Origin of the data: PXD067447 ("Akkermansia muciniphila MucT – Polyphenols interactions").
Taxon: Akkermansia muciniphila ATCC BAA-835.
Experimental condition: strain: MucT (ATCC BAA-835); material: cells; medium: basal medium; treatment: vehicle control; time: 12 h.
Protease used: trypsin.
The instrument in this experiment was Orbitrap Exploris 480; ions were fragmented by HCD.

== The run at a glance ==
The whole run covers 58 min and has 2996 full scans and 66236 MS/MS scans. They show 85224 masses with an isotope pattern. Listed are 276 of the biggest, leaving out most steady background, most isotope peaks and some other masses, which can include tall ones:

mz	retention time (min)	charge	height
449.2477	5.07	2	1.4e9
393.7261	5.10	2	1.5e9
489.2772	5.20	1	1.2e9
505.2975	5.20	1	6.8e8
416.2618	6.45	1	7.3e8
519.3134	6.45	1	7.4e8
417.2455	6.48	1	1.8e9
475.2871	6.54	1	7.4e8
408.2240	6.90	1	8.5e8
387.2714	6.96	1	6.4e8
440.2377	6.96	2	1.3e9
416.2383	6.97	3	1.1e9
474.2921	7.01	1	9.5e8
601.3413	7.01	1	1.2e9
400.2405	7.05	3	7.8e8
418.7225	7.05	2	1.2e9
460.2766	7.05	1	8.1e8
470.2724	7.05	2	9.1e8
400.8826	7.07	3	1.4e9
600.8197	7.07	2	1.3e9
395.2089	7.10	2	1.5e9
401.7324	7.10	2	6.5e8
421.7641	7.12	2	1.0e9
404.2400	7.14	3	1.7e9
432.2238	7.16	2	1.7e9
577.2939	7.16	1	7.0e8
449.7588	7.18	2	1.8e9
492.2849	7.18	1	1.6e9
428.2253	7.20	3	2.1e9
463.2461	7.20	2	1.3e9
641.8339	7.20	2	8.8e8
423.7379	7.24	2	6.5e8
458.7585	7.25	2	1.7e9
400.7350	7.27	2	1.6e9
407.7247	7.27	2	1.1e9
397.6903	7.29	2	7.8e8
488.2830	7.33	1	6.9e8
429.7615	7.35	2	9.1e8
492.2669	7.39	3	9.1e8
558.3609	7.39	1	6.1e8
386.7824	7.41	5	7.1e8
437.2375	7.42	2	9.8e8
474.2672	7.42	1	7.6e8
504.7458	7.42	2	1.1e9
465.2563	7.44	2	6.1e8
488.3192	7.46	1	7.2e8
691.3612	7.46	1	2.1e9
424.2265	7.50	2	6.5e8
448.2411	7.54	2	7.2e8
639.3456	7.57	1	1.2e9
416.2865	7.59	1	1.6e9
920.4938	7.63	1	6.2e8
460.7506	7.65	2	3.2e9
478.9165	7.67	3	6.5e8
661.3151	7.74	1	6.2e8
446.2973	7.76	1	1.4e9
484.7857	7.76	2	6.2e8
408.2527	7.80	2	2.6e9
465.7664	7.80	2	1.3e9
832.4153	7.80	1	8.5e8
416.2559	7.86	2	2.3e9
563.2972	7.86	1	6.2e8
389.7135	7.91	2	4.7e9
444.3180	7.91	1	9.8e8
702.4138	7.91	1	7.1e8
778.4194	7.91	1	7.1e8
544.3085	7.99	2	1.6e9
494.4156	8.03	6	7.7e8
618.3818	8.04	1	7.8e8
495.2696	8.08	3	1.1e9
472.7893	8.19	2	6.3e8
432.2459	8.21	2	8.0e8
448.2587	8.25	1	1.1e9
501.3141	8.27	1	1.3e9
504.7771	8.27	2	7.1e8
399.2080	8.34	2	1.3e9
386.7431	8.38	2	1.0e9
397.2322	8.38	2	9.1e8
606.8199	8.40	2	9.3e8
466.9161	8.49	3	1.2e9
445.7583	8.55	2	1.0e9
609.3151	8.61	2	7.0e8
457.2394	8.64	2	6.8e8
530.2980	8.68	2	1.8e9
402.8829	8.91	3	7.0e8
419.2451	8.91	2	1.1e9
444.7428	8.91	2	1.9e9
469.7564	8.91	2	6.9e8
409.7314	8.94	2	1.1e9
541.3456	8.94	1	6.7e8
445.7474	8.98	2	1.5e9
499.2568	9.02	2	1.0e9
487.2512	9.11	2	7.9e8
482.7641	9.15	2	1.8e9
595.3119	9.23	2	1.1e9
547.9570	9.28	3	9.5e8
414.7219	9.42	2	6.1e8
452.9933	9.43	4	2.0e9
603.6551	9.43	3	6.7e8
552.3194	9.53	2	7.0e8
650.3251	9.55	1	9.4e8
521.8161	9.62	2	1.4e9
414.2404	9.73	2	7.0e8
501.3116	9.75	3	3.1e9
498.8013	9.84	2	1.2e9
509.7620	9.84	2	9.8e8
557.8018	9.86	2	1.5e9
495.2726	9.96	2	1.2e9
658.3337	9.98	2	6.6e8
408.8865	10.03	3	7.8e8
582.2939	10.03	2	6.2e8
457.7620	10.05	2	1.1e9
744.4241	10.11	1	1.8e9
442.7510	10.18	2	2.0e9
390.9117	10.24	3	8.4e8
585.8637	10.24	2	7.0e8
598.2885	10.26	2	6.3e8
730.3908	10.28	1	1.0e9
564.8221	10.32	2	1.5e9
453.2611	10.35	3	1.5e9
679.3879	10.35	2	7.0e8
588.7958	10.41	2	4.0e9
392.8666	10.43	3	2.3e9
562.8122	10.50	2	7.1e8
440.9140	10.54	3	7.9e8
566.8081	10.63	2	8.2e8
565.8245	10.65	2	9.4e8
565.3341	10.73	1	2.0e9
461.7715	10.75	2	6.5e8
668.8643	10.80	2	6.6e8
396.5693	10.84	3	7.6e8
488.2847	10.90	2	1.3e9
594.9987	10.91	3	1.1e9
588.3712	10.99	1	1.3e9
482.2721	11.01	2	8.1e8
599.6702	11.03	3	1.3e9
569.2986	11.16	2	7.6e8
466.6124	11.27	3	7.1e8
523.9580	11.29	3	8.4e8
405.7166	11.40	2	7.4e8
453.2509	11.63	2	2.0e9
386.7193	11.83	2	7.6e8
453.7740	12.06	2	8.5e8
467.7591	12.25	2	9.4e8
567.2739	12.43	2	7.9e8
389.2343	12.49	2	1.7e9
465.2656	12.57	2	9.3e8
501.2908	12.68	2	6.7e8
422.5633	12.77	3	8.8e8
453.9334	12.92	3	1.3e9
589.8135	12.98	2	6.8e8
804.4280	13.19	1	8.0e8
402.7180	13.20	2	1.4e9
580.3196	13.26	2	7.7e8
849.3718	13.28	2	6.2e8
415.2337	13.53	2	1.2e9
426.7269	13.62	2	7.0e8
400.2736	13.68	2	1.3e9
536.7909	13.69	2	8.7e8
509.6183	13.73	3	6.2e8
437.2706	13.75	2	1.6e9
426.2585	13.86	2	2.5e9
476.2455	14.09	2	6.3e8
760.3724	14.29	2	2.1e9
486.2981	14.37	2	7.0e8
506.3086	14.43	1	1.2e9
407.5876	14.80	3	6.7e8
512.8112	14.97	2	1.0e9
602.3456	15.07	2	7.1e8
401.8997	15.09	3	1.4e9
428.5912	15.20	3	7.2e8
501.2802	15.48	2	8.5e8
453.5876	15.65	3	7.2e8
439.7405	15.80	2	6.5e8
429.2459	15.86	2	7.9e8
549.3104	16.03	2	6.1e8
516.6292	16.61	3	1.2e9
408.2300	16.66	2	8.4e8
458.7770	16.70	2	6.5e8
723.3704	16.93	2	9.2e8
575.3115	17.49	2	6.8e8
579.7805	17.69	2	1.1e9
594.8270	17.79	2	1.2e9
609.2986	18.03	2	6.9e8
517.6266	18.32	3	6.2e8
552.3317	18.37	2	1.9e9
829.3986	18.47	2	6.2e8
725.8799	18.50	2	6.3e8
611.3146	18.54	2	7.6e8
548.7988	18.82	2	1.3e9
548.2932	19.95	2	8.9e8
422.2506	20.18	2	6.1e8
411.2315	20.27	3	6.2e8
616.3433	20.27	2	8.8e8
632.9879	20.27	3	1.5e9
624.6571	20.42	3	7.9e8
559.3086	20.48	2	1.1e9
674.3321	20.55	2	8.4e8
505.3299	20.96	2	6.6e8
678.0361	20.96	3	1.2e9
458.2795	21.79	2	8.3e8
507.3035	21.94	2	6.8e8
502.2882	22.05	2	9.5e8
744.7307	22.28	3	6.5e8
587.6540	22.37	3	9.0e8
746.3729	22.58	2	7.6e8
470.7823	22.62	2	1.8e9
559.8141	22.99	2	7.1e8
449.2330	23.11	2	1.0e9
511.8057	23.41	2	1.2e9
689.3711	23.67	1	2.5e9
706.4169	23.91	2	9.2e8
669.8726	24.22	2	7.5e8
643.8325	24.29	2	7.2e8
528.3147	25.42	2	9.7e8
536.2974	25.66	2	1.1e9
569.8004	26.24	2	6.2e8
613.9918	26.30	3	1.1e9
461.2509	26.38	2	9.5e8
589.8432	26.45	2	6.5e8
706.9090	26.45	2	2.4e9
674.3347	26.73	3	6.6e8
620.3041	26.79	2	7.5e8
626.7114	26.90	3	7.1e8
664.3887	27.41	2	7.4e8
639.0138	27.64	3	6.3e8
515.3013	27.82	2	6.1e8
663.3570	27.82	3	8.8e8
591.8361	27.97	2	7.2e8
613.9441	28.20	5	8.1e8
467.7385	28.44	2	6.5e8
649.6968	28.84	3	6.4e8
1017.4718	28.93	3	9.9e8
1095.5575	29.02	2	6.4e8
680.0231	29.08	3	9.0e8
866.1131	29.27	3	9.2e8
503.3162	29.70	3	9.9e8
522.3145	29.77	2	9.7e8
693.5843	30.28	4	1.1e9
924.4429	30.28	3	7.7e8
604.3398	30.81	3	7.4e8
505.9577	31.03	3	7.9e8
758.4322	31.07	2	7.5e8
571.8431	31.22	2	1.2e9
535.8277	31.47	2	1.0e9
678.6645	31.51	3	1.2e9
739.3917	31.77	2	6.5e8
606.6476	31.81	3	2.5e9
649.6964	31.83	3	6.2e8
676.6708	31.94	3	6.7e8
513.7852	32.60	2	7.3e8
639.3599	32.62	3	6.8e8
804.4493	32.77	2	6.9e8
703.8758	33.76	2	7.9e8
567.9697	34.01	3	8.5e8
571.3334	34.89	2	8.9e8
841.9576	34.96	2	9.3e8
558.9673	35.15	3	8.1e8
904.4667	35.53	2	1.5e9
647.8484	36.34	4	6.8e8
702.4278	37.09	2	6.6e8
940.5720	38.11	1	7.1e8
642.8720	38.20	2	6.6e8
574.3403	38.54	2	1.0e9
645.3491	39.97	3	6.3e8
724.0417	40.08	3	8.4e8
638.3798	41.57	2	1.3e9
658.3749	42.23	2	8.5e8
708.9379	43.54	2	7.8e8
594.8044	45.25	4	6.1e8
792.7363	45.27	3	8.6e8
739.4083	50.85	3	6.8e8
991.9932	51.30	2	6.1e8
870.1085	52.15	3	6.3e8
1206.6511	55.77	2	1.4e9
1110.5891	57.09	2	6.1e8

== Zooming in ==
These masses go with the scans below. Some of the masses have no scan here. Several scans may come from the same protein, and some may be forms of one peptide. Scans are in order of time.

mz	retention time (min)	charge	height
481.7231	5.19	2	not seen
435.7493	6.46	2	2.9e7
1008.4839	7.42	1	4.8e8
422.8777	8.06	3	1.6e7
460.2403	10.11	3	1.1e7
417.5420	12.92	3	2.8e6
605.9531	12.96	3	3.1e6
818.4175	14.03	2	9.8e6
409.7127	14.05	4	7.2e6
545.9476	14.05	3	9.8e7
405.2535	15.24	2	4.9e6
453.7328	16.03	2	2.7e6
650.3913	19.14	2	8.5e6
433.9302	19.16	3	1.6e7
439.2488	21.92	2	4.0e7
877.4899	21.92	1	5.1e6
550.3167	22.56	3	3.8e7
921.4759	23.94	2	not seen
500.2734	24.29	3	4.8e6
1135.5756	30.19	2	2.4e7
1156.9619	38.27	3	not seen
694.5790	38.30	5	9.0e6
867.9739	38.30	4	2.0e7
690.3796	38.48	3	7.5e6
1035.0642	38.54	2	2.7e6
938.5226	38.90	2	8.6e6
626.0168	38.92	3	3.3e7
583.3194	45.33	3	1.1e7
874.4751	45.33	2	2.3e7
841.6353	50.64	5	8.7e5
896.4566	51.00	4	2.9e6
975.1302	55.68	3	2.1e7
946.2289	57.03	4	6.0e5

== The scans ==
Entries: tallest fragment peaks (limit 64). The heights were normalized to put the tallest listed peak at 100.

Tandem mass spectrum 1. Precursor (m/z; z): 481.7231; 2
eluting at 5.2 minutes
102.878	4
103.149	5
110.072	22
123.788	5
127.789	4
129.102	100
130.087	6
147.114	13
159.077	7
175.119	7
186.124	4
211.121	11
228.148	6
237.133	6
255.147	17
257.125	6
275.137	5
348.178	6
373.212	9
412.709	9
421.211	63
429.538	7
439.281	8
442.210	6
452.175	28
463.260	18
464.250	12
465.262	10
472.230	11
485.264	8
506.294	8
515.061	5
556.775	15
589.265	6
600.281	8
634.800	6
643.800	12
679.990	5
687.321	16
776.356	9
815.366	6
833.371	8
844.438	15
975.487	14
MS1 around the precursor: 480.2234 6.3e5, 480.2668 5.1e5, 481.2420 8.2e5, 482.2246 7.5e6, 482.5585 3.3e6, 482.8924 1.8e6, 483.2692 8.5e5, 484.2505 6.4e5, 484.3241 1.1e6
Labelled peaks: -
Sequence: no reliable match

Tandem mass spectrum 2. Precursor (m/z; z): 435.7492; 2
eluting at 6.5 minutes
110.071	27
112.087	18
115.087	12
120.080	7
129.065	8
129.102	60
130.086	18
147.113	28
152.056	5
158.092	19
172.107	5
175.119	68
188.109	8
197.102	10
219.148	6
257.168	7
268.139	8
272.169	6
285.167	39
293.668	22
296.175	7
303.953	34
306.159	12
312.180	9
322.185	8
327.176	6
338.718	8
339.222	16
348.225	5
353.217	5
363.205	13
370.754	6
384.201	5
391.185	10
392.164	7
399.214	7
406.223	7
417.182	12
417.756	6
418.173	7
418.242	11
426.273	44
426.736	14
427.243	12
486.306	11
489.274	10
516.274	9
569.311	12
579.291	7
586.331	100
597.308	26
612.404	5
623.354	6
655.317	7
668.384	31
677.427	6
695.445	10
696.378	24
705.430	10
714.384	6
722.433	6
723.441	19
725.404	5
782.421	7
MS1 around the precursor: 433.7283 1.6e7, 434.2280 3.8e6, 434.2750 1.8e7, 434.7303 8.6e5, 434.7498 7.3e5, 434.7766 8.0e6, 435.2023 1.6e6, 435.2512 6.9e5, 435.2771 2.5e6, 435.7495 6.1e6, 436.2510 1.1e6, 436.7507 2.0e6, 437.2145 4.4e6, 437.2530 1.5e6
Labelled peaks: y1 (175.119), y4 (418.242), y5 (489.274), y6 (586.331), y6++ (293.668), b2 (129.065), b3 (285.167), b7 (597.308), b8 (696.378), y1-NH3 (158.092), y7-NH3 (725.404), y7-NH3++ (363.205), y8-NH3 (782.421), b3-NH3 (268.139), a3 (257.168), a7 (569.311), a8 (668.384), imm. R-NH3 (112.087)
Sequence: AGRPAGSVR
Confidence: confident

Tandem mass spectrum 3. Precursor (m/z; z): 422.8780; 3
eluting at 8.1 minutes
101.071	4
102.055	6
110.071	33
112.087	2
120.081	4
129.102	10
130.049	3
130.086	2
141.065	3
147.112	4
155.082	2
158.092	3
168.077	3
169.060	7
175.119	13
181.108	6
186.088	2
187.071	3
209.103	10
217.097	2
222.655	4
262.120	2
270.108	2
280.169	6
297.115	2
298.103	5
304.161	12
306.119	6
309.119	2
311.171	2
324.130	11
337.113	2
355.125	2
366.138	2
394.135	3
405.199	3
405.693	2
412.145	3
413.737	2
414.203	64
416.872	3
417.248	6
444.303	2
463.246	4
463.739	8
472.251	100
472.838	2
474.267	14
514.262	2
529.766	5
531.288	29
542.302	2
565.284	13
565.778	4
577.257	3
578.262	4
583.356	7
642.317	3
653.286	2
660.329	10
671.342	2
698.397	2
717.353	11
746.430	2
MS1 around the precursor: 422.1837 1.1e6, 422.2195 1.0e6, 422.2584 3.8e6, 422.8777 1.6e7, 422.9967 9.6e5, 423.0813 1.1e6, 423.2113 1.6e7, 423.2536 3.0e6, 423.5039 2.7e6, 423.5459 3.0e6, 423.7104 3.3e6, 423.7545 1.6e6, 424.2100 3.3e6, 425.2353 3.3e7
Labelled peaks: y1 (175.119), y3 (444.303), y3++ (222.655), y4++ (280.169), y8++ (472.251), y9++ (529.766), y10++ (565.284), b2 (209.103), b3 (324.130), y1-NH3 (158.092), y4-NH3 (542.302), y5-NH3 (671.342), y8-H2O++ (463.246), y8-NH3++ (463.739), b3-H2O (306.119), a2 (181.108), precursor-H2O+++ (416.872), int PG (155.082), int AD (187.071), int DPG (270.108), int EDRL (514.262), imm. E (102.055), imm. H (110.071), imm. R-NH3 (112.087)
Sequence: HADPGTEDRLR
Confidence: confident

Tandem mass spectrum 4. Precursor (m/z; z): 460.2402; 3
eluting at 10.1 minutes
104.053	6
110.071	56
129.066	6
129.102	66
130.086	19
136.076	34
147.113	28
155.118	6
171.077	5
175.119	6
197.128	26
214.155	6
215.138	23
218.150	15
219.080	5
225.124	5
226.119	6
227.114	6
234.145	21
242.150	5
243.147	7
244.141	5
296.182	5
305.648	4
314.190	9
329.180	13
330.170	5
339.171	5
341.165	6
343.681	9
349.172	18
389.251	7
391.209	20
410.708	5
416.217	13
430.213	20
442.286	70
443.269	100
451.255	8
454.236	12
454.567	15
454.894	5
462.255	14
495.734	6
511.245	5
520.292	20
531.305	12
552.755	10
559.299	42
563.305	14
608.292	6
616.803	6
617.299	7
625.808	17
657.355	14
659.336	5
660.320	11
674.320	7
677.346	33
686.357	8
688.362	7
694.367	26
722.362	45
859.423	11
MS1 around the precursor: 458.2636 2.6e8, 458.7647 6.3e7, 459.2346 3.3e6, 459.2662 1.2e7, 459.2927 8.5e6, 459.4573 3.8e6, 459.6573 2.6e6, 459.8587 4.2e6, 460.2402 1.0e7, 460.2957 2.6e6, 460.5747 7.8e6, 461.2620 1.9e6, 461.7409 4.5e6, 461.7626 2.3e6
Labelled peaks: y1 (147.113), y3 (389.251), y4 (520.292), y5 (657.355), y5++ (329.180), y6++ (410.708), y8+++ (330.170), b2 (244.141), b3 (391.209), b5 (559.299), b6 (722.362), b7 (859.423), b7++ (430.213), b8++ (495.734), b9++ (552.755), b10++ (616.803), y1-H2O (129.102), y1-NH3 (130.086), b2-NH3 (227.114), b10-NH3++ (608.292), a5 (531.305), a6 (694.367), precursor-H2O+++ (454.236), precursor-NH3+++ (454.567), int HMNK (511.245), imm. M (104.053), imm. H (110.071), imm. Y (136.076), b10++ isotope (617.299)
Sequence: SRFPAYHMNKK
Confidence: confident

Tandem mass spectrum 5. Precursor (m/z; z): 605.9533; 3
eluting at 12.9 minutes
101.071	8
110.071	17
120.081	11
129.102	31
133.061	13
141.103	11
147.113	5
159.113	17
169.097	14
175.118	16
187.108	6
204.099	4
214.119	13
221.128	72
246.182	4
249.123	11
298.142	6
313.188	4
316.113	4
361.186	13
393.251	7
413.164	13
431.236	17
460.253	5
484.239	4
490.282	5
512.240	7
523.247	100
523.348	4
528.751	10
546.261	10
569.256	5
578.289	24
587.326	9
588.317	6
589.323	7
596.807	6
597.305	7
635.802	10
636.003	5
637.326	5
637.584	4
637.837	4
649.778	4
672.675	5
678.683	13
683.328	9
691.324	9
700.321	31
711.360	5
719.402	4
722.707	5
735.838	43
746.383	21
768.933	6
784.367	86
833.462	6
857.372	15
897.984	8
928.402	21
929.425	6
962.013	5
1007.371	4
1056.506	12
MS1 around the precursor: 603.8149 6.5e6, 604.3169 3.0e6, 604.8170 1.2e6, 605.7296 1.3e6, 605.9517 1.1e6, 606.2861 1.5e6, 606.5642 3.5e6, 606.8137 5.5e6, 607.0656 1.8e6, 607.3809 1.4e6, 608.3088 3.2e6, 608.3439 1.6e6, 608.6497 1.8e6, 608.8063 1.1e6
Labelled peaks: y1 (175.118), y4 (431.236), y6 (683.328), y7 (857.372), y8 (928.402), y9 (1056.506), y9++ (528.751), y10++ (578.289), y12++ (700.321), y13++ (735.838), y14++ (784.367), y14+++ (523.247), b2 (249.123), b5 (546.261), b11++ (635.802), y12-H2O++ (691.324), a2 (221.128), int PA-CO (141.103), int PA (169.097), int PAE (298.142), int AED (316.113), int PAED (413.164), imm. Q (101.071), imm. H (110.071), imm. F (120.081)
Sequence: TFPAEDVKAC[Propionamide]HDAGQR
Confidence: probable

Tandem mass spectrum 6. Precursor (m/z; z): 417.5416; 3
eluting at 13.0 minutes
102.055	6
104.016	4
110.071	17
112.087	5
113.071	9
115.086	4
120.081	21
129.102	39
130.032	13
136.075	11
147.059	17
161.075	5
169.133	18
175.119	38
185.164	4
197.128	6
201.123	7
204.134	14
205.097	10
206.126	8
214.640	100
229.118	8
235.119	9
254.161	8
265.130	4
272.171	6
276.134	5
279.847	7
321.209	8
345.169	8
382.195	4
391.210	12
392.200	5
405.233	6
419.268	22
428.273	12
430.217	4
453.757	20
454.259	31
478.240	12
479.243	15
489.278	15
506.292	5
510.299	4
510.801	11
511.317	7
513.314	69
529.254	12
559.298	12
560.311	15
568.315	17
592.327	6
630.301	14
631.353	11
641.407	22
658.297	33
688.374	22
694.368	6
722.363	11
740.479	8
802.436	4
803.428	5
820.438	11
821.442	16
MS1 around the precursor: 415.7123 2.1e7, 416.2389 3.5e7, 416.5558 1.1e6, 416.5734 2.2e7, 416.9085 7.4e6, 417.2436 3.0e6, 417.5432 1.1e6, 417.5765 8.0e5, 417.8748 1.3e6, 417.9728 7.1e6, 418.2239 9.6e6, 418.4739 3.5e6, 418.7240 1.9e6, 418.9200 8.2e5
Relative to scan 4, the neutral mass is about 128.10 Da lighter. The peaks in common include scan 4's b3, b5, b6 and b7++. Shifted by that mass, divided by the ion's charge: that scan's y4 to 392.200 (y3 here), y5 to 529.254 (y4 here), y5++ to 265.130 (y4++ here).
Labelled peaks: y3 (392.200), y4 (529.254), y4++ (265.130), b3 (391.210), b5 (559.298), b6 (722.363), b7++ (430.217), y1-H2O (129.102), a6 (694.368), imm. H (110.071), imm. R-NH3 (112.087), imm. F (120.081), imm. Y (136.075)
Sequence: SRFPAYHMNK
Confidence: probable

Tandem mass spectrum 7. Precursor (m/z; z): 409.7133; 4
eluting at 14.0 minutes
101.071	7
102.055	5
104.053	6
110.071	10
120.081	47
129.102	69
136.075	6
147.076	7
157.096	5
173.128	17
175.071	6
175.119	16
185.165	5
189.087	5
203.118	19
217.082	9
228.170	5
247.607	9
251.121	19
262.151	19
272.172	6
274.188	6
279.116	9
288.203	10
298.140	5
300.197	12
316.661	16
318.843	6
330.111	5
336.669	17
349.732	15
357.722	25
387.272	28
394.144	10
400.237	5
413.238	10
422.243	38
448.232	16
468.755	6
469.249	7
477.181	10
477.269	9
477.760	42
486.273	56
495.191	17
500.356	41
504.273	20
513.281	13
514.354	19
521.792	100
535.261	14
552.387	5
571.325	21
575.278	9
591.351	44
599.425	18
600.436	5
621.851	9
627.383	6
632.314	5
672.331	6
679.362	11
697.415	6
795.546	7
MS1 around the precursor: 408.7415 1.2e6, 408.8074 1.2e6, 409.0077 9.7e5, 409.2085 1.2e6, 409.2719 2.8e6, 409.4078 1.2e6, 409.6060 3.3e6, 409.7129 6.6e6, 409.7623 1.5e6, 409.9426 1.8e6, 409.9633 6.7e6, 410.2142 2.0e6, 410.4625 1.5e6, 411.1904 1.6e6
Labelled peaks: y1 (175.119), y2 (272.172), y6++ (357.722), y7++ (422.243), y8++ (486.273), y9++ (521.792), y10++ (571.325), y11++ (621.851), y12++ (679.362), b2 (279.116), b3 (394.144), b4 (495.191), y6-NH3 (697.415), y7-H2O++ (413.238), y8-H2O++ (477.269), y8-NH3++ (477.760), y9-NH3++ (513.281), b4-H2O (477.181), a2 (251.121), int DT-CO (189.087), int DT (217.082), imm. Q (101.071), imm. E (102.055), imm. M (104.053), imm. F (120.081)
Sequence: FMDTVAQETGKRPR
Confidence: confident
Further peaks fit a co-eluting peptide: SSKKPVVLVIR/3 at m/z 409.27, with b2 (175.071), y2 (288.203), y3 (387.272), y4 (500.356), y5 (599.425), b6 (627.383), y7 (795.546)

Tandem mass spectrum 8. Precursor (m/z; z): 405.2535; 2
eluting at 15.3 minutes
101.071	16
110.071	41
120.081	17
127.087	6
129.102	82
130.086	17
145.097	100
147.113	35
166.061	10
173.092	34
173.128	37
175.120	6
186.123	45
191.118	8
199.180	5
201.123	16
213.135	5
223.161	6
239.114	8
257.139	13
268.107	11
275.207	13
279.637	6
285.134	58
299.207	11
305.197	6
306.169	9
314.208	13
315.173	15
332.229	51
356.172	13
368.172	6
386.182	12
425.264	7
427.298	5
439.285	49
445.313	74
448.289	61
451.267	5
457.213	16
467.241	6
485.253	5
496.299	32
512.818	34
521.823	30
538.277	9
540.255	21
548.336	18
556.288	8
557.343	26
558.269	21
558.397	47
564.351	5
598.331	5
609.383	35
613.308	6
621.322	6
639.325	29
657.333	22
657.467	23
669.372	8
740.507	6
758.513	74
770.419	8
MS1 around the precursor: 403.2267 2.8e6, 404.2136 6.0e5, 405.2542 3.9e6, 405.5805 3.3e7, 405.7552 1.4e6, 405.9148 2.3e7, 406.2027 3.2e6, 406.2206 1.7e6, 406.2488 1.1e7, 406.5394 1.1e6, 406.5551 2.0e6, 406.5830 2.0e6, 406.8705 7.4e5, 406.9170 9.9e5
Labelled peaks: y1 (175.120), y3 (425.264), y4 (496.299), y5 (609.383), y5++ (305.197), b2 (201.123), b3 (314.208), a2 (173.128), imm. H (110.071)
Sequence: SLIAHIR
Confidence: probable
Further peaks fit a co-eluting peptide: TAFHTVILGKK/3 at m/z 405.58, with y1 (147.113), b2 (173.092), y2 (275.207), y3 (332.229), y4 (445.313), b5 (558.269), y5 (558.397), b6 (657.333), y6 (657.467), y7 (758.513), b7 (770.419)

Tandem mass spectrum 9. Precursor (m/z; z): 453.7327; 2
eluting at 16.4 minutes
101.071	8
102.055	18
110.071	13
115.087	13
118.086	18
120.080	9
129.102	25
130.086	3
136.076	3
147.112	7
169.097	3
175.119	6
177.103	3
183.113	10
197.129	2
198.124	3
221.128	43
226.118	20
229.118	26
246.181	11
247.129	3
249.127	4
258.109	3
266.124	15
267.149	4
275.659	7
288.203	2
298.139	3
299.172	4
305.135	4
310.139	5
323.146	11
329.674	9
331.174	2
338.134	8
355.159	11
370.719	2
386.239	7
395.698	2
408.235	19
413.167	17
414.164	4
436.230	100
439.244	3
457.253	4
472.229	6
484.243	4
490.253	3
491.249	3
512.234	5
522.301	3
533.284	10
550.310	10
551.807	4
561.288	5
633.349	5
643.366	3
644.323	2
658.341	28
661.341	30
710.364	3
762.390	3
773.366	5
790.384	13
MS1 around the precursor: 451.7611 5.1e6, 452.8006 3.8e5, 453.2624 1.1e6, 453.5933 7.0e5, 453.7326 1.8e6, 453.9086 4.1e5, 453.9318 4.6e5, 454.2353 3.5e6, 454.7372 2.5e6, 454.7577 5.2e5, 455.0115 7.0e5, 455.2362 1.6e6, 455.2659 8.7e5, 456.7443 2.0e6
Labelled peaks: y1 (147.112), y2 (246.181), y4 (490.253), y5 (561.288), y6 (658.341), y6++ (329.674), b2 (249.127), y1-H2O (129.102), y1-NH3 (130.086), a2 (221.128), imm. E (102.055), imm. F (120.080)
Sequence: TFPAEDVK
Confidence: confident

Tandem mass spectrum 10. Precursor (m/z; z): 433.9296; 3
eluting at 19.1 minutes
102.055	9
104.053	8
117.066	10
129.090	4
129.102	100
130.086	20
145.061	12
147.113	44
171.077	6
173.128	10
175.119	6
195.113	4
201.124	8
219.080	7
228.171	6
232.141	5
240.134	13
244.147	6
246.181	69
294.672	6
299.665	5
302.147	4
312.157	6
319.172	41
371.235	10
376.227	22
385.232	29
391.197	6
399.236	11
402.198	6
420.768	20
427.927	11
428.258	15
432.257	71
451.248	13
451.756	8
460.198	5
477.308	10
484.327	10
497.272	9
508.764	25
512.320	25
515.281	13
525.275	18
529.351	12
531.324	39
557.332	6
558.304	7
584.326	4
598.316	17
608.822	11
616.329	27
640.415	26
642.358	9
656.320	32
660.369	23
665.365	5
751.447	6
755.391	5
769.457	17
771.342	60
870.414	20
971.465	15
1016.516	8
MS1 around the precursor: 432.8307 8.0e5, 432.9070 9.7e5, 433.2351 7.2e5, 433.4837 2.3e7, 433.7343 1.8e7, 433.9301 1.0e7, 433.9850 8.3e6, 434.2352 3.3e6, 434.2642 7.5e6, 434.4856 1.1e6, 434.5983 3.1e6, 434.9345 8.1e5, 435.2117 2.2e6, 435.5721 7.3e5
Labelled peaks: y1 (175.119), y2 (232.141), y3 (319.172), y4 (432.257), y5 (531.324), y6 (660.369), b3 (399.236), b4 (512.320), b5 (640.415), b6 (769.457), b6++ (385.232), y3-NH3 (302.147), y6-H2O (642.358), b6-H2O (751.447), b6-H2O++ (376.227), a4 (484.327), precursor-H2O+++ (427.927), precursor-NH3+++ (428.258), imm. E (102.055)
Sequence: LRELKEVLSGR
Confidence: confident
Further peaks fit a co-eluting peptide: SGEKITVDMGRPVDVK/4 at m/z 433.48, with b2 (145.061), y1 (147.113), y2 (246.181), b4 (402.198), b5 (515.281), y5 (557.332), b6 (616.329), y9 (1016.516)

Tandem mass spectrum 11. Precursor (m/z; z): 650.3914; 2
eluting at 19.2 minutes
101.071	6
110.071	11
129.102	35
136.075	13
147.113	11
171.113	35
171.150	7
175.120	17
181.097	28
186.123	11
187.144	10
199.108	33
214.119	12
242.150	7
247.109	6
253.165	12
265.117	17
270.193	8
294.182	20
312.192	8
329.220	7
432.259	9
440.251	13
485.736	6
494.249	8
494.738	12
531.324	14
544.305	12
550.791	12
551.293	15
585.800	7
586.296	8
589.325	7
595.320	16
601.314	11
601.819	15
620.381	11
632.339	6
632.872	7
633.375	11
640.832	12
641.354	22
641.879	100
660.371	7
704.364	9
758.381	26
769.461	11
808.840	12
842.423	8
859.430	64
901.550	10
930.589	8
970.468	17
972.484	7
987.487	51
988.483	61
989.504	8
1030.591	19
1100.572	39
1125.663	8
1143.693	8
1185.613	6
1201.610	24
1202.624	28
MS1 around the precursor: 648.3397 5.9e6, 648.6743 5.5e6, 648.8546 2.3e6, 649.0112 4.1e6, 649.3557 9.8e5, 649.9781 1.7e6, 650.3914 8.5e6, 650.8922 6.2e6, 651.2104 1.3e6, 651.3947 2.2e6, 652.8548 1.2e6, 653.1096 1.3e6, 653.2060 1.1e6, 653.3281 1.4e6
Same neutral mass as scan 10, in a different charge state and at about the same time. The peaks in common include that scan's b6, y1, y4, y5 and y6.
Labelled peaks: y1 (175.120), y4 (432.259), y5 (531.324), y6 (660.371), y8 (901.550), y9 (1030.591), b2 (270.193), b6 (769.461), b10 (1125.663), b2-NH3 (253.165), precursor-NH3++ (641.879)
Sequence: LRELKEVLSGR
Confidence: confident

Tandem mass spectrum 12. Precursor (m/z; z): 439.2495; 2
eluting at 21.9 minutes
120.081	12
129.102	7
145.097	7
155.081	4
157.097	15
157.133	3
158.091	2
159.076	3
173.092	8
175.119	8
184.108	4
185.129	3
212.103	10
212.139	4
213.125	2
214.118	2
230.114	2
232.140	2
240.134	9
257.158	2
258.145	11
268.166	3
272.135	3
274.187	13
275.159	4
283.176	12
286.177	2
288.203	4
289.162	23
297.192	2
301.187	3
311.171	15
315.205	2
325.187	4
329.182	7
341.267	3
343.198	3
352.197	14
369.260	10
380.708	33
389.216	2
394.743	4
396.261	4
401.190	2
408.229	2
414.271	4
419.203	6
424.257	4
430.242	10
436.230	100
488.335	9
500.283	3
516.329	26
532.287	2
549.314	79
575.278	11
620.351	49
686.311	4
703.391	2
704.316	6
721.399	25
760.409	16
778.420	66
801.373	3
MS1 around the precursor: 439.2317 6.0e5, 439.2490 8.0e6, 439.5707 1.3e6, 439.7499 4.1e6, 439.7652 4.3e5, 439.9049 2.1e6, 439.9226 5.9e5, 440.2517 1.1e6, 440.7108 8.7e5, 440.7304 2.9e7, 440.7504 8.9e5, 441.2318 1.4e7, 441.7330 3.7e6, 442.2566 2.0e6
Labelled peaks: y1 (175.119), y2 (232.140), y3 (289.162), y4 (436.230), y5 (549.314), y5++ (275.159), y6 (620.351), y7 (721.399), y8 (778.420), b2 (157.097), b3 (258.145), b4 (329.182), y1-NH3 (158.091), y3-NH3 (272.135), y4-NH3 (419.203), y5-NH3 (532.287), y7-H2O++ (352.197), y8-H2O (760.409), y8-H2O++ (380.708), b3-H2O (240.134), b4-H2O (311.171), b5-H2O (424.257), a2 (129.102), a4 (301.187), precursor-H2O++ (430.242), int TA-CO (145.097), int TA-H2O (155.081), int AI-CO (157.133), int GT (159.076), int TA (173.092), int AI (185.129), int GTA-H2O (212.103), int GTA (230.114), int TAI-H2O (268.166), int TAI (286.177), int GTAI (343.198), imm. F (120.081)
Sequence: VGTAIFGGR
Confidence: confident
Further peaks fit a co-eluting peptide: RIVFPEGEDVR/3 at m/z 439.57, with y2 (274.187), b3 (369.260), y3 (389.216), b4 (516.329), y5 (575.278), y6 (704.316), y7 (801.373)

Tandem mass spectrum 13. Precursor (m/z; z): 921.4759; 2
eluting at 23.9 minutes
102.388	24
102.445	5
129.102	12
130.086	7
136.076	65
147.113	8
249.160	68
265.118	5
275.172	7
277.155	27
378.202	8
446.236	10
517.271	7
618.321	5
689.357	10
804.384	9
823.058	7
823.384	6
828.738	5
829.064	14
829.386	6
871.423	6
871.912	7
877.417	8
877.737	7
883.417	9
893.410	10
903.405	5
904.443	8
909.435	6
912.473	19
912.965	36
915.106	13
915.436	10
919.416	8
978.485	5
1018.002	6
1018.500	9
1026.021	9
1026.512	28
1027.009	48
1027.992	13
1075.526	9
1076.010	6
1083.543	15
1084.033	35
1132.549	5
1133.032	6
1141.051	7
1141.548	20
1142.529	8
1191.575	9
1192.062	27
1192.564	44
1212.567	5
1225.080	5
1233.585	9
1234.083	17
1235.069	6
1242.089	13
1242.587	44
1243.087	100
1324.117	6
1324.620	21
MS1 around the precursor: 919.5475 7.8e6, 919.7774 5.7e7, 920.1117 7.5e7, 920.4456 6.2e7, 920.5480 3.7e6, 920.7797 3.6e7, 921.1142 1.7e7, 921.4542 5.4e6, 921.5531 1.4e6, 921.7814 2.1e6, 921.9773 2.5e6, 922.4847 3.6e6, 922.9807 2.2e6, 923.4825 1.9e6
Labelled peaks: -
Sequence: no reliable match

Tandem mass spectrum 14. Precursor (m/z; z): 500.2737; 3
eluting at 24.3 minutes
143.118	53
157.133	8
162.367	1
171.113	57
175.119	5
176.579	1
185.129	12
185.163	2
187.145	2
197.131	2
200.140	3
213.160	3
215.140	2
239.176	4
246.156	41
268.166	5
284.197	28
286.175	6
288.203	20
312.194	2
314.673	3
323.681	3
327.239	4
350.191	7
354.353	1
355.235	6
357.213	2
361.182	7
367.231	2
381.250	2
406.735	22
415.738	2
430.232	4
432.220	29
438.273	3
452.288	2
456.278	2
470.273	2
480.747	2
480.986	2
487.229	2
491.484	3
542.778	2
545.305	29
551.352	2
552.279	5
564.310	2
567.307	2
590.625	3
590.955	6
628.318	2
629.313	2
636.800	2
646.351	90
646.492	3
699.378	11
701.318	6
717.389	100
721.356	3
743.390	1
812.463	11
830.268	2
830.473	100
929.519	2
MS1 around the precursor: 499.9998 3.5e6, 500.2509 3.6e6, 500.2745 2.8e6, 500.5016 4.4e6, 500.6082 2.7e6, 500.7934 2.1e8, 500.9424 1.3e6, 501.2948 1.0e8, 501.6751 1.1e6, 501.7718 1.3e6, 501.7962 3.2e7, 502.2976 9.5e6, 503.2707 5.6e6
Labelled peaks: -
Sequence: unassigned
Some peaks fit a peptide that may have been co-isolated: AVLATLADAR/2 at m/z 500.79, with b2 (171.113), y1 (175.119), y2 (246.156), b3 (284.197), b4 (355.235), y3 (361.182), y4 (432.220), b5 (456.278), y5 (545.305), y6 (646.351), y7 (717.389), y8 (830.473)

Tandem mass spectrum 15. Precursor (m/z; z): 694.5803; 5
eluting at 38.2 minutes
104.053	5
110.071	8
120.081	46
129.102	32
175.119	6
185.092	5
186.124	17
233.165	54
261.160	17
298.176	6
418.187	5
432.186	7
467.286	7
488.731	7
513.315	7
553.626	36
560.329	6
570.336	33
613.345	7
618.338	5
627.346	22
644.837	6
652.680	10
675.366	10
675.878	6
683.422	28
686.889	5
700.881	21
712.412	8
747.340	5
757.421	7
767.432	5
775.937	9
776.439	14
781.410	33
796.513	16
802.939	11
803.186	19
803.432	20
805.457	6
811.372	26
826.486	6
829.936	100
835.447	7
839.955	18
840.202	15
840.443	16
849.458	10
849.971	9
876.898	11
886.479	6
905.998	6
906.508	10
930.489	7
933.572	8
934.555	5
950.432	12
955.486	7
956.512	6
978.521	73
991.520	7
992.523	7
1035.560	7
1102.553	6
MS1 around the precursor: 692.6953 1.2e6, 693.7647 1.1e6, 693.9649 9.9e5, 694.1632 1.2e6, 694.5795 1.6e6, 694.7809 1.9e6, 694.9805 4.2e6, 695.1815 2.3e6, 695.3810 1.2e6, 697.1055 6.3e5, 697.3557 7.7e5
Labelled peaks: y1 (175.119), y4 (513.315), y5 (570.336), y6 (683.422), y8 (933.572), y8++ (467.286), y9++ (560.329), y11++ (675.366), y13++ (781.410), y14++ (829.936), y14+++ (553.626), y15++ (886.479), y17++ (978.521), y17+++ (652.680), b2 (261.160), b10 (1102.553), b13++ (700.881), b14++ (757.421), b16++ (849.458), b17++ (905.998), a2 (233.165), int PS (185.092), int GK (186.124), int IPS (298.176), imm. H (110.071), imm. F (120.081), b17++ isotope (906.508)
Sequence: IFGENKVQEGLGKIPSLPPDTEWHLIGPLQR
Confidence: confident

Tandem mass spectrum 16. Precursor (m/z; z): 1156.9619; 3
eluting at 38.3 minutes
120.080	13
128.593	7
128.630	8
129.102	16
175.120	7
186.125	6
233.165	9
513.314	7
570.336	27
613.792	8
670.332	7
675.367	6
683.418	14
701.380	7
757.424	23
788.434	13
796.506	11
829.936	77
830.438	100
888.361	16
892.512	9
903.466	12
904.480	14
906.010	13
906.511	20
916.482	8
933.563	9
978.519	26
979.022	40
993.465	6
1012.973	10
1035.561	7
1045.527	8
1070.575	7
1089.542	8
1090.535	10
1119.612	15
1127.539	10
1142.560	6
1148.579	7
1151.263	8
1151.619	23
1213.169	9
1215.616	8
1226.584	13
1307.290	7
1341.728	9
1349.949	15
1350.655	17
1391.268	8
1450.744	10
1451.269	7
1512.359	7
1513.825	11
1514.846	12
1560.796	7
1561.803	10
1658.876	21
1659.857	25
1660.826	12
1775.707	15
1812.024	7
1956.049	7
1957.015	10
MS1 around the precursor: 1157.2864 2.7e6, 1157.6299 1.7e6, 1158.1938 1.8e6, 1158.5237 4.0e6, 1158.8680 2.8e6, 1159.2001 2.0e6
The same neutral mass as scan 15, at another charge and at about the same time. Recurring here: that scan's y1, y4, y5, y6, y8, y11++, y14++ and y17++.
Labelled peaks: y1 (175.120), y4 (513.314), y5 (570.336), y6 (683.418), y7 (796.506), y8 (933.563), y11++ (675.367), y13 (1561.803), y14 (1658.876), y14++ (829.936), y17 (1956.049), y17++ (978.519), b7 (788.434), b8 (916.482), b9 (1045.527), b11 (1215.616), b14 (1513.825), b14++ (757.424), b17++ (906.010), a2 (233.165), precursor-NH3+++ (1151.263), imm. F (120.080), y14++ isotope (830.438), b17++ isotope (906.511), y17++ isotope (979.022)
Sequence: IFGENKVQEGLGKIPSLPPDTEWHLIGPLQR
Confidence: probable

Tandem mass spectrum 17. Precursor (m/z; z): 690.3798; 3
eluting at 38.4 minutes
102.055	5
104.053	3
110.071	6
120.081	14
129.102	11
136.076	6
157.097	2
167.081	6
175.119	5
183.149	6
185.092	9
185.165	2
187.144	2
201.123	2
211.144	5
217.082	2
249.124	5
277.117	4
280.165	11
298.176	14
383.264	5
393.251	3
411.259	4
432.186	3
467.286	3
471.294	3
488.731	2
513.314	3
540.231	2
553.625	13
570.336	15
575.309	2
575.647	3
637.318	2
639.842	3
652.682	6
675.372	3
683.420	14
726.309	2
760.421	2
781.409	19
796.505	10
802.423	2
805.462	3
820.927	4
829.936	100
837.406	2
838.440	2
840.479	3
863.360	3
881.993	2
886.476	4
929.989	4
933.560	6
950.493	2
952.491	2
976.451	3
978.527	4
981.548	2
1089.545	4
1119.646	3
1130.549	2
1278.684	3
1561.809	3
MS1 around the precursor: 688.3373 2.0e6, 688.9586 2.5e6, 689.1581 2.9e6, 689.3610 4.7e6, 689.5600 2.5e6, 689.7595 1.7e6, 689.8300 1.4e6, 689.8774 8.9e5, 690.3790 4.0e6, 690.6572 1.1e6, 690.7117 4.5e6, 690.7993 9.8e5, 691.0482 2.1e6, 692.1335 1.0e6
Against scan 16, this peptide measures about 1399.75 Da lighter. Shared peaks include that scan's y5, y6, y7, y8, y11++, y13, y14++ and y17++.
Labelled peaks: y1 (175.119), y4 (513.314), y5 (570.336), y6 (683.420), y7 (796.505), y8 (933.560), y8++ (467.286), y9 (1119.646), y11++ (675.372), y13 (1561.809), y13++ (781.409), y14++ (829.936), y15++ (886.476), y16++ (929.989), y17++ (978.527), y17+++ (652.682), b2 (211.144), b3 (298.176), b4 (411.259), b9 (950.493), b11++ (637.318), y14-H2O++ (820.927), b3-H2O (280.165), b4-H2O (393.251), a2 (183.149), a4 (383.264), int PS-CO (157.097), int PS-H2O (167.081), int PS (185.092), int SL (201.123), int DT (217.082), int PPDTE (540.231), int PPDTEW (726.309), imm. E (102.055), imm. H (110.071)
Sequence: IPSLPPDTEWHLIGPLQR
Confidence: confident

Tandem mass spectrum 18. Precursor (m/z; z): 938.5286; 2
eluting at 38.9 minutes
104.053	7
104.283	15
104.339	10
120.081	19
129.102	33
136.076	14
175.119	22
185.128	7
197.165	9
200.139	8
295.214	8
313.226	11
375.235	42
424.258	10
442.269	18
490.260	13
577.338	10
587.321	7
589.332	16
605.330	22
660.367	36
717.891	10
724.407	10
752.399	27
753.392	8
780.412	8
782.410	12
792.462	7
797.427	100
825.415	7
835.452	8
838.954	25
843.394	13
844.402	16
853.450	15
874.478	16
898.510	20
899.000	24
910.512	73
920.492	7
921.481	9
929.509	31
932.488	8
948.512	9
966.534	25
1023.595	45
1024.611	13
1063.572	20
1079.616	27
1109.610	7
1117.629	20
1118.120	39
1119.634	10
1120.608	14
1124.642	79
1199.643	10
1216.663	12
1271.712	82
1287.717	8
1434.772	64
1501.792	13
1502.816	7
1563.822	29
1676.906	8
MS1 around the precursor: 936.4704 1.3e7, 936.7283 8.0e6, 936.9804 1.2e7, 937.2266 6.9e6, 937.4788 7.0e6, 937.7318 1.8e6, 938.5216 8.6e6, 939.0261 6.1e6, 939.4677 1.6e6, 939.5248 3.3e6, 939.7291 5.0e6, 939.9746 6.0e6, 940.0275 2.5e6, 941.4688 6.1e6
Labelled peaks: y1 (175.119), y3 (375.235), y4 (490.260), y5 (589.332), y6 (660.367), y7 (797.427), y8 (910.512), y9 (1023.595), y10 (1124.642), y11 (1271.712), y12 (1434.772), y12++ (717.891), y13 (1563.822), y13++ (782.410), y14 (1676.906), y14++ (838.954), y15++ (874.478), b2 (200.139), b3 (313.226), b4 (442.269), b5 (605.330), b6 (752.399), b7 (853.450), b8 (966.534), b9 (1079.616), b10 (1216.663), b11 (1287.717), b13 (1501.792), y7-NH3 (780.412), b3-H2O (295.214), b4-H2O (424.258), b5-H2O (587.321), b8-H2O (948.512), b10-NH3 (1199.643), a5 (577.338), a6 (724.407), precursor-H2O++ (929.509), int AL (185.128), imm. F (120.081), imm. Y (136.076)
Sequence: KALEYFTLIHAVDSLR
Confidence: probable

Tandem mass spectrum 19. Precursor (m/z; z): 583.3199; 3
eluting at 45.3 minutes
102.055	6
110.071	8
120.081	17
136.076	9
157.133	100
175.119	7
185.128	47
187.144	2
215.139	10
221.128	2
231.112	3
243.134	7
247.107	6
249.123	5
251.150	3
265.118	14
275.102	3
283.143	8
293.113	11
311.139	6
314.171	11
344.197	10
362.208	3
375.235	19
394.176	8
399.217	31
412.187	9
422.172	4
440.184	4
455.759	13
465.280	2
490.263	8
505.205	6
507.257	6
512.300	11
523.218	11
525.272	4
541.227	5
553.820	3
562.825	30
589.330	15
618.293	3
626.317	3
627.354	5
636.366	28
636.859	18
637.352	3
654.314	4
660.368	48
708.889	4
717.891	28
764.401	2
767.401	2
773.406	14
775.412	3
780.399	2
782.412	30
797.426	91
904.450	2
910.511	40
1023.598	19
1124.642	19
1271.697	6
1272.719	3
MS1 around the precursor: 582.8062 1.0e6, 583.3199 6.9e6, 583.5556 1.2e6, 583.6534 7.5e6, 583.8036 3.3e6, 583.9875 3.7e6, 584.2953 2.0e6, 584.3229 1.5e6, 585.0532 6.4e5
Relative to scan 18, this peptide measures about 128.10 Da lighter. The peaks in common include that scan's y5, y6, y7, y8, y9, y10, y12++ and y13++. Shifted by that mass: that scan's b4 to 314.171 (b3 here).
Labelled peaks: y1 (175.119), y3 (375.235), y4 (490.263), y5 (589.330), y6 (660.368), y7 (797.426), y7++ (399.217), y8 (910.511), y8++ (455.759), y9 (1023.598), y9++ (512.300), y10 (1124.642), y10++ (562.825), y12++ (717.891), y13++ (782.412), b2 (185.128), b3 (314.171), y7-NH3 (780.399), y10-H2O++ (553.820), y11-H2O++ (627.354), y12-H2O++ (708.889), y13-H2O++ (773.406), a2 (157.133), int TL-CO (187.144), int TL (215.139), int FT-CO (221.128), int FT-H2O (231.112), int LE (243.134), int FT (249.123), int IH (251.150), int EY-CO (265.118), int EY-H2O (275.102), int YF-CO (283.143), int EY (293.113), int YF (311.139), int FTL-H2O (344.197), int FTL (362.208), int YFT-H2O (394.176), int YFT (412.187), int EYF-H2O (422.172), int EYF (440.184), int TLIH (465.280), int YFTL (525.272), int EYFT (541.227), imm. E (102.055), imm. H (110.071), imm. F (120.081), imm. Y (136.076)
Sequence: ALEYFTLIHAVDSLR
Confidence: confident

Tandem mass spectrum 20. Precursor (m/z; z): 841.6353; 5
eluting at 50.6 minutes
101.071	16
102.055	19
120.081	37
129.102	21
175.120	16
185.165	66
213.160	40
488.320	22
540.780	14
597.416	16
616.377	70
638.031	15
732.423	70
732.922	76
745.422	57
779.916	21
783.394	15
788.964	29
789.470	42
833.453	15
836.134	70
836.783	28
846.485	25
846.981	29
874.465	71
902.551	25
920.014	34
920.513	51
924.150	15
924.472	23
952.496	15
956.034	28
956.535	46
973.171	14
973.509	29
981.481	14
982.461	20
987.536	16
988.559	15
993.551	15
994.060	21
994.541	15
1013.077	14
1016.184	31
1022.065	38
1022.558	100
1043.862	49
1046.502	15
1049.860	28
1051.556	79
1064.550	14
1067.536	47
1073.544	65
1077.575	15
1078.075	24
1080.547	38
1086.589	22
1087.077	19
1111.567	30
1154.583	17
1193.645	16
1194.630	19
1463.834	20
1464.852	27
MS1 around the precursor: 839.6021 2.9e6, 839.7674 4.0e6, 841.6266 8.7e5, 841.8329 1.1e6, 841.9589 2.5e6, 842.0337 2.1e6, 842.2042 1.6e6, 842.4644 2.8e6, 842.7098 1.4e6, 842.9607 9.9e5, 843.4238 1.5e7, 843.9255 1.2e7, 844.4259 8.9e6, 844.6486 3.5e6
Labelled peaks: y1 (175.120), y4 (488.320), y6 (616.377), y7 (745.422), y8 (874.465), b18++ (956.034), imm. E (102.055), imm. F (120.081), b18++ isotope (956.535)
Sequence: LRELKEVLSGRGGATLTELSMGMSHDFETAIEEGATLVR
Confidence: possible
Further peaks fit a co-eluting peptide: VLTMDLHAAQIQGFFDIPVDHLYAAPVLIR/4 at m/z 841.70, with b2 (213.160), y8 (902.551), b9 (952.496), b10 (1080.547), b11 (1193.645), y13 (1463.834)

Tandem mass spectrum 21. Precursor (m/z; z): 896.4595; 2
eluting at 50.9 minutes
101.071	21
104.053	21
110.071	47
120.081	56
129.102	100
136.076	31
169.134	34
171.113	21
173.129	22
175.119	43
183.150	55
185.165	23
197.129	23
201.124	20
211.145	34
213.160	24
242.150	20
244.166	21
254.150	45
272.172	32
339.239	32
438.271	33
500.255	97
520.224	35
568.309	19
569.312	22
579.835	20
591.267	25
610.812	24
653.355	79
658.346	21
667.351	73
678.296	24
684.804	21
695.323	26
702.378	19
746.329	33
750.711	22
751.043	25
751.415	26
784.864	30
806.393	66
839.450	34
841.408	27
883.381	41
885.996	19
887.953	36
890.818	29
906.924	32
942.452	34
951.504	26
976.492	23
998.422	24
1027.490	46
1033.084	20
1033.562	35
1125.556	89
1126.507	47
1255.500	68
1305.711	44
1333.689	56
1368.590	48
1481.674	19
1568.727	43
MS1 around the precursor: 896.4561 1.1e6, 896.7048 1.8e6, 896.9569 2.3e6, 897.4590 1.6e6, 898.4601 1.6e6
Labelled peaks: -
Sequence: no confident match

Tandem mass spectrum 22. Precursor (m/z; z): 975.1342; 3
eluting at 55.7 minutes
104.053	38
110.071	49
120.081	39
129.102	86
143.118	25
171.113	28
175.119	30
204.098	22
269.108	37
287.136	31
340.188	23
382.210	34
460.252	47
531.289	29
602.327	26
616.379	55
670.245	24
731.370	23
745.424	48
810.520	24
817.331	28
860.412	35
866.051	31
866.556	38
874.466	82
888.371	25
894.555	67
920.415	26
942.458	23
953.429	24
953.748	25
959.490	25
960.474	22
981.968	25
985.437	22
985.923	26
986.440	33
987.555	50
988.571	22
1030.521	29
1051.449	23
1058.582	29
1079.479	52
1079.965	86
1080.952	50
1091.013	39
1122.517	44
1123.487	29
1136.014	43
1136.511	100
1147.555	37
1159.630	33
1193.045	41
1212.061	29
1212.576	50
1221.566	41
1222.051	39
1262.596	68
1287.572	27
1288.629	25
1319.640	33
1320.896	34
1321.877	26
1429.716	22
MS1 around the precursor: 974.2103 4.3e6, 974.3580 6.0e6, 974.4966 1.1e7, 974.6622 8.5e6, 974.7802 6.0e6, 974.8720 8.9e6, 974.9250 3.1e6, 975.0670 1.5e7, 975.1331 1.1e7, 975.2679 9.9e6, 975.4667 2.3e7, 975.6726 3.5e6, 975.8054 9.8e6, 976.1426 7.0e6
Labelled peaks: y1 (175.119), y6 (616.379), y7 (745.424), y8 (874.466), y9 (987.555), y10 (1058.582), y11 (1159.630), y18++ (981.968), y20++ (1091.013), y21++ (1147.555), y22++ (1212.061), y23++ (1262.596), b4 (287.136), b5-H2O (382.210), imm. M (104.053), imm. H (110.071), imm. F (120.081)
Sequence: GGATLTELSMGMSHDFETAIEEGATLVR
Confidence: probable

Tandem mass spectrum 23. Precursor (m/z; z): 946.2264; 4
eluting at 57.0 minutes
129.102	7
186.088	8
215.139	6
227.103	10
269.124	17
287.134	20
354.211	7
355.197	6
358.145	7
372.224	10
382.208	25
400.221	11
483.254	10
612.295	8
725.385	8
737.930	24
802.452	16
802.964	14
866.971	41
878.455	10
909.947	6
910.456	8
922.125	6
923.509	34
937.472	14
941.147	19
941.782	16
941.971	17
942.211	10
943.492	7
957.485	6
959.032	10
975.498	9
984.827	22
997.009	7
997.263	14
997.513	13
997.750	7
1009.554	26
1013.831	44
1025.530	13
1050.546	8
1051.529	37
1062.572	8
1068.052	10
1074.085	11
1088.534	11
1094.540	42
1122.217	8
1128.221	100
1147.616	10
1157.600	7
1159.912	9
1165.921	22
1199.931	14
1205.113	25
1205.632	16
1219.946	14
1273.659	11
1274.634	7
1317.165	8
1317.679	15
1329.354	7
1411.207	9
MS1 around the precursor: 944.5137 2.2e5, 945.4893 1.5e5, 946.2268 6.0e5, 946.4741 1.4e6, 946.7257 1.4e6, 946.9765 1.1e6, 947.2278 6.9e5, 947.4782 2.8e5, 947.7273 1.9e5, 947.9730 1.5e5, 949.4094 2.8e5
Labelled peaks: y15++ (737.930), y16++ (802.452), y17++ (866.971), y18++ (923.509), y19++ (959.032), y20++ (1009.554), y21++ (1074.085), y22++ (1147.616), y23++ (1205.113), y24++ (1273.659), y25++ (1317.165), y25+++ (878.455), y26+++ (922.125), y27++ (1411.207), y27+++ (941.147), y28+++ (984.827), y29+++ (1013.831), y30+++ (1051.529), y31+++ (1094.540), y32+++ (1128.221), y33+++ (1165.921), b3 (186.088), b4 (287.134), b5 (400.221), b4-H2O (269.124), b5-H2O (382.208), b6-H2O (483.254), b7-H2O (612.295), b8-H2O (725.385), a5 (372.224), precursor-NH3++++ (941.971), int TL (215.139)
Sequence: GGATLTELSMGMSHDFETAIEEGATLVRVGTAIFGGR
Confidence: probable

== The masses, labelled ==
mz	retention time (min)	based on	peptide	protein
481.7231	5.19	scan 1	no label	-
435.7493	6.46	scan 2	AGRPAGSVR	Pyridoxal phosphate homeostasis protein (B2UMM5)
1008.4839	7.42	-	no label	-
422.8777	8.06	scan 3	HADPGTEDRLR	MmcQ/YjbR family DNA-binding protein (B2UQH8)
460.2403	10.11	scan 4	SRFPAYHMNKK	MmcQ/YjbR family DNA-binding protein (B2UQH8)
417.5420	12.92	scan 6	SRFPAYHMNK	MmcQ/YjbR family DNA-binding protein (B2UQH8)
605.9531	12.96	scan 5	TFPAEDVKAC[Propionamide]HDAGQR	Pyridoxal phosphate homeostasis protein (B2UMM5)
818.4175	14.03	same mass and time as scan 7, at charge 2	FMDTVAQETGKRPR	Pyridoxal phosphate homeostasis protein (B2UMM5)
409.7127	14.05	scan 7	FMDTVAQETGKRPR	Pyridoxal phosphate homeostasis protein (B2UMM5)
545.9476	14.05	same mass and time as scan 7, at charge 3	FMDTVAQETGKRPR	Pyridoxal phosphate homeostasis protein (B2UMM5)
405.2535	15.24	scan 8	SLIAHIR	MmcQ/YjbR family DNA-binding protein (B2UQH8)
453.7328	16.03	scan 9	TFPAEDVK	Pyridoxal phosphate homeostasis protein (B2UMM5)
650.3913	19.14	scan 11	LRELKEVLSGR	Pyridoxal phosphate homeostasis protein (B2UMM5)
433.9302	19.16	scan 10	LRELKEVLSGR	Pyridoxal phosphate homeostasis protein (B2UMM5)
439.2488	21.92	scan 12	VGTAIFGGR	Pyridoxal phosphate homeostasis protein (B2UMM5)
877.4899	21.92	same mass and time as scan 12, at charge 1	VGTAIFGGR	Pyridoxal phosphate homeostasis protein (B2UMM5)
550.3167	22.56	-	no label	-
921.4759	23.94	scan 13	no label	-
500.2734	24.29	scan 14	no label	-
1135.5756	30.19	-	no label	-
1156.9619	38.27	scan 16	IFGENKVQEGLGKIPSLPPDTEWHLIGPLQR	Pyridoxal phosphate homeostasis protein (B2UMM5)
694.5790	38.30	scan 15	IFGENKVQEGLGKIPSLPPDTEWHLIGPLQR	Pyridoxal phosphate homeostasis protein (B2UMM5)
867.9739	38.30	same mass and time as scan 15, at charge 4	IFGENKVQEGLGKIPSLPPDTEWHLIGPLQR	Pyridoxal phosphate homeostasis protein (B2UMM5)
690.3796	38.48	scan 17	IPSLPPDTEWHLIGPLQR	Pyridoxal phosphate homeostasis protein (B2UMM5)
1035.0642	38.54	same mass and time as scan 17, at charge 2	IPSLPPDTEWHLIGPLQR	Pyridoxal phosphate homeostasis protein (B2UMM5)
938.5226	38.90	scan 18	KALEYFTLIHAVDSLR	Pyridoxal phosphate homeostasis protein (B2UMM5)
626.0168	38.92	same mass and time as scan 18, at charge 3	KALEYFTLIHAVDSLR	Pyridoxal phosphate homeostasis protein (B2UMM5)
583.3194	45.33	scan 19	ALEYFTLIHAVDSLR	Pyridoxal phosphate homeostasis protein (B2UMM5)
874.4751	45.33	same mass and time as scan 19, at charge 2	ALEYFTLIHAVDSLR	Pyridoxal phosphate homeostasis protein (B2UMM5)
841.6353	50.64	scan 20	LRELKEVLSGRGGATLTELSMGMSHDFETAIEEGATLVR (uncertain)	Pyridoxal phosphate homeostasis protein (B2UMM5), if the peptide is right
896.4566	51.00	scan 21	no label	-
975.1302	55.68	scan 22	GGATLTELSMGMSHDFETAIEEGATLVR	Pyridoxal phosphate homeostasis protein (B2UMM5)
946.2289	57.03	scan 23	GGATLTELSMGMSHDFETAIEEGATLVRVGTAIFGGR	Pyridoxal phosphate homeostasis protein (B2UMM5)

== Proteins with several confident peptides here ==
- Scans 2, 5, 7, 9, 10, 11, 12, 15, 16, 17, 18, 19, 22 and 23: 12 peptides of Pyridoxal phosphate homeostasis protein (Amuc_1763, B2UMM5). These scans cover residues 21-29, 36-82, 87-102, 106-119 and 178-225 of its 231 residues. Scan 20 may belong here too.
- Scans 3, 4, 6 and 8: 4 peptides of MmcQ/YjbR family DNA-binding protein (Amuc_0880, B2UQH8). These scans cover residues 79-89, 121-127 and 195-205 of its 234 residues.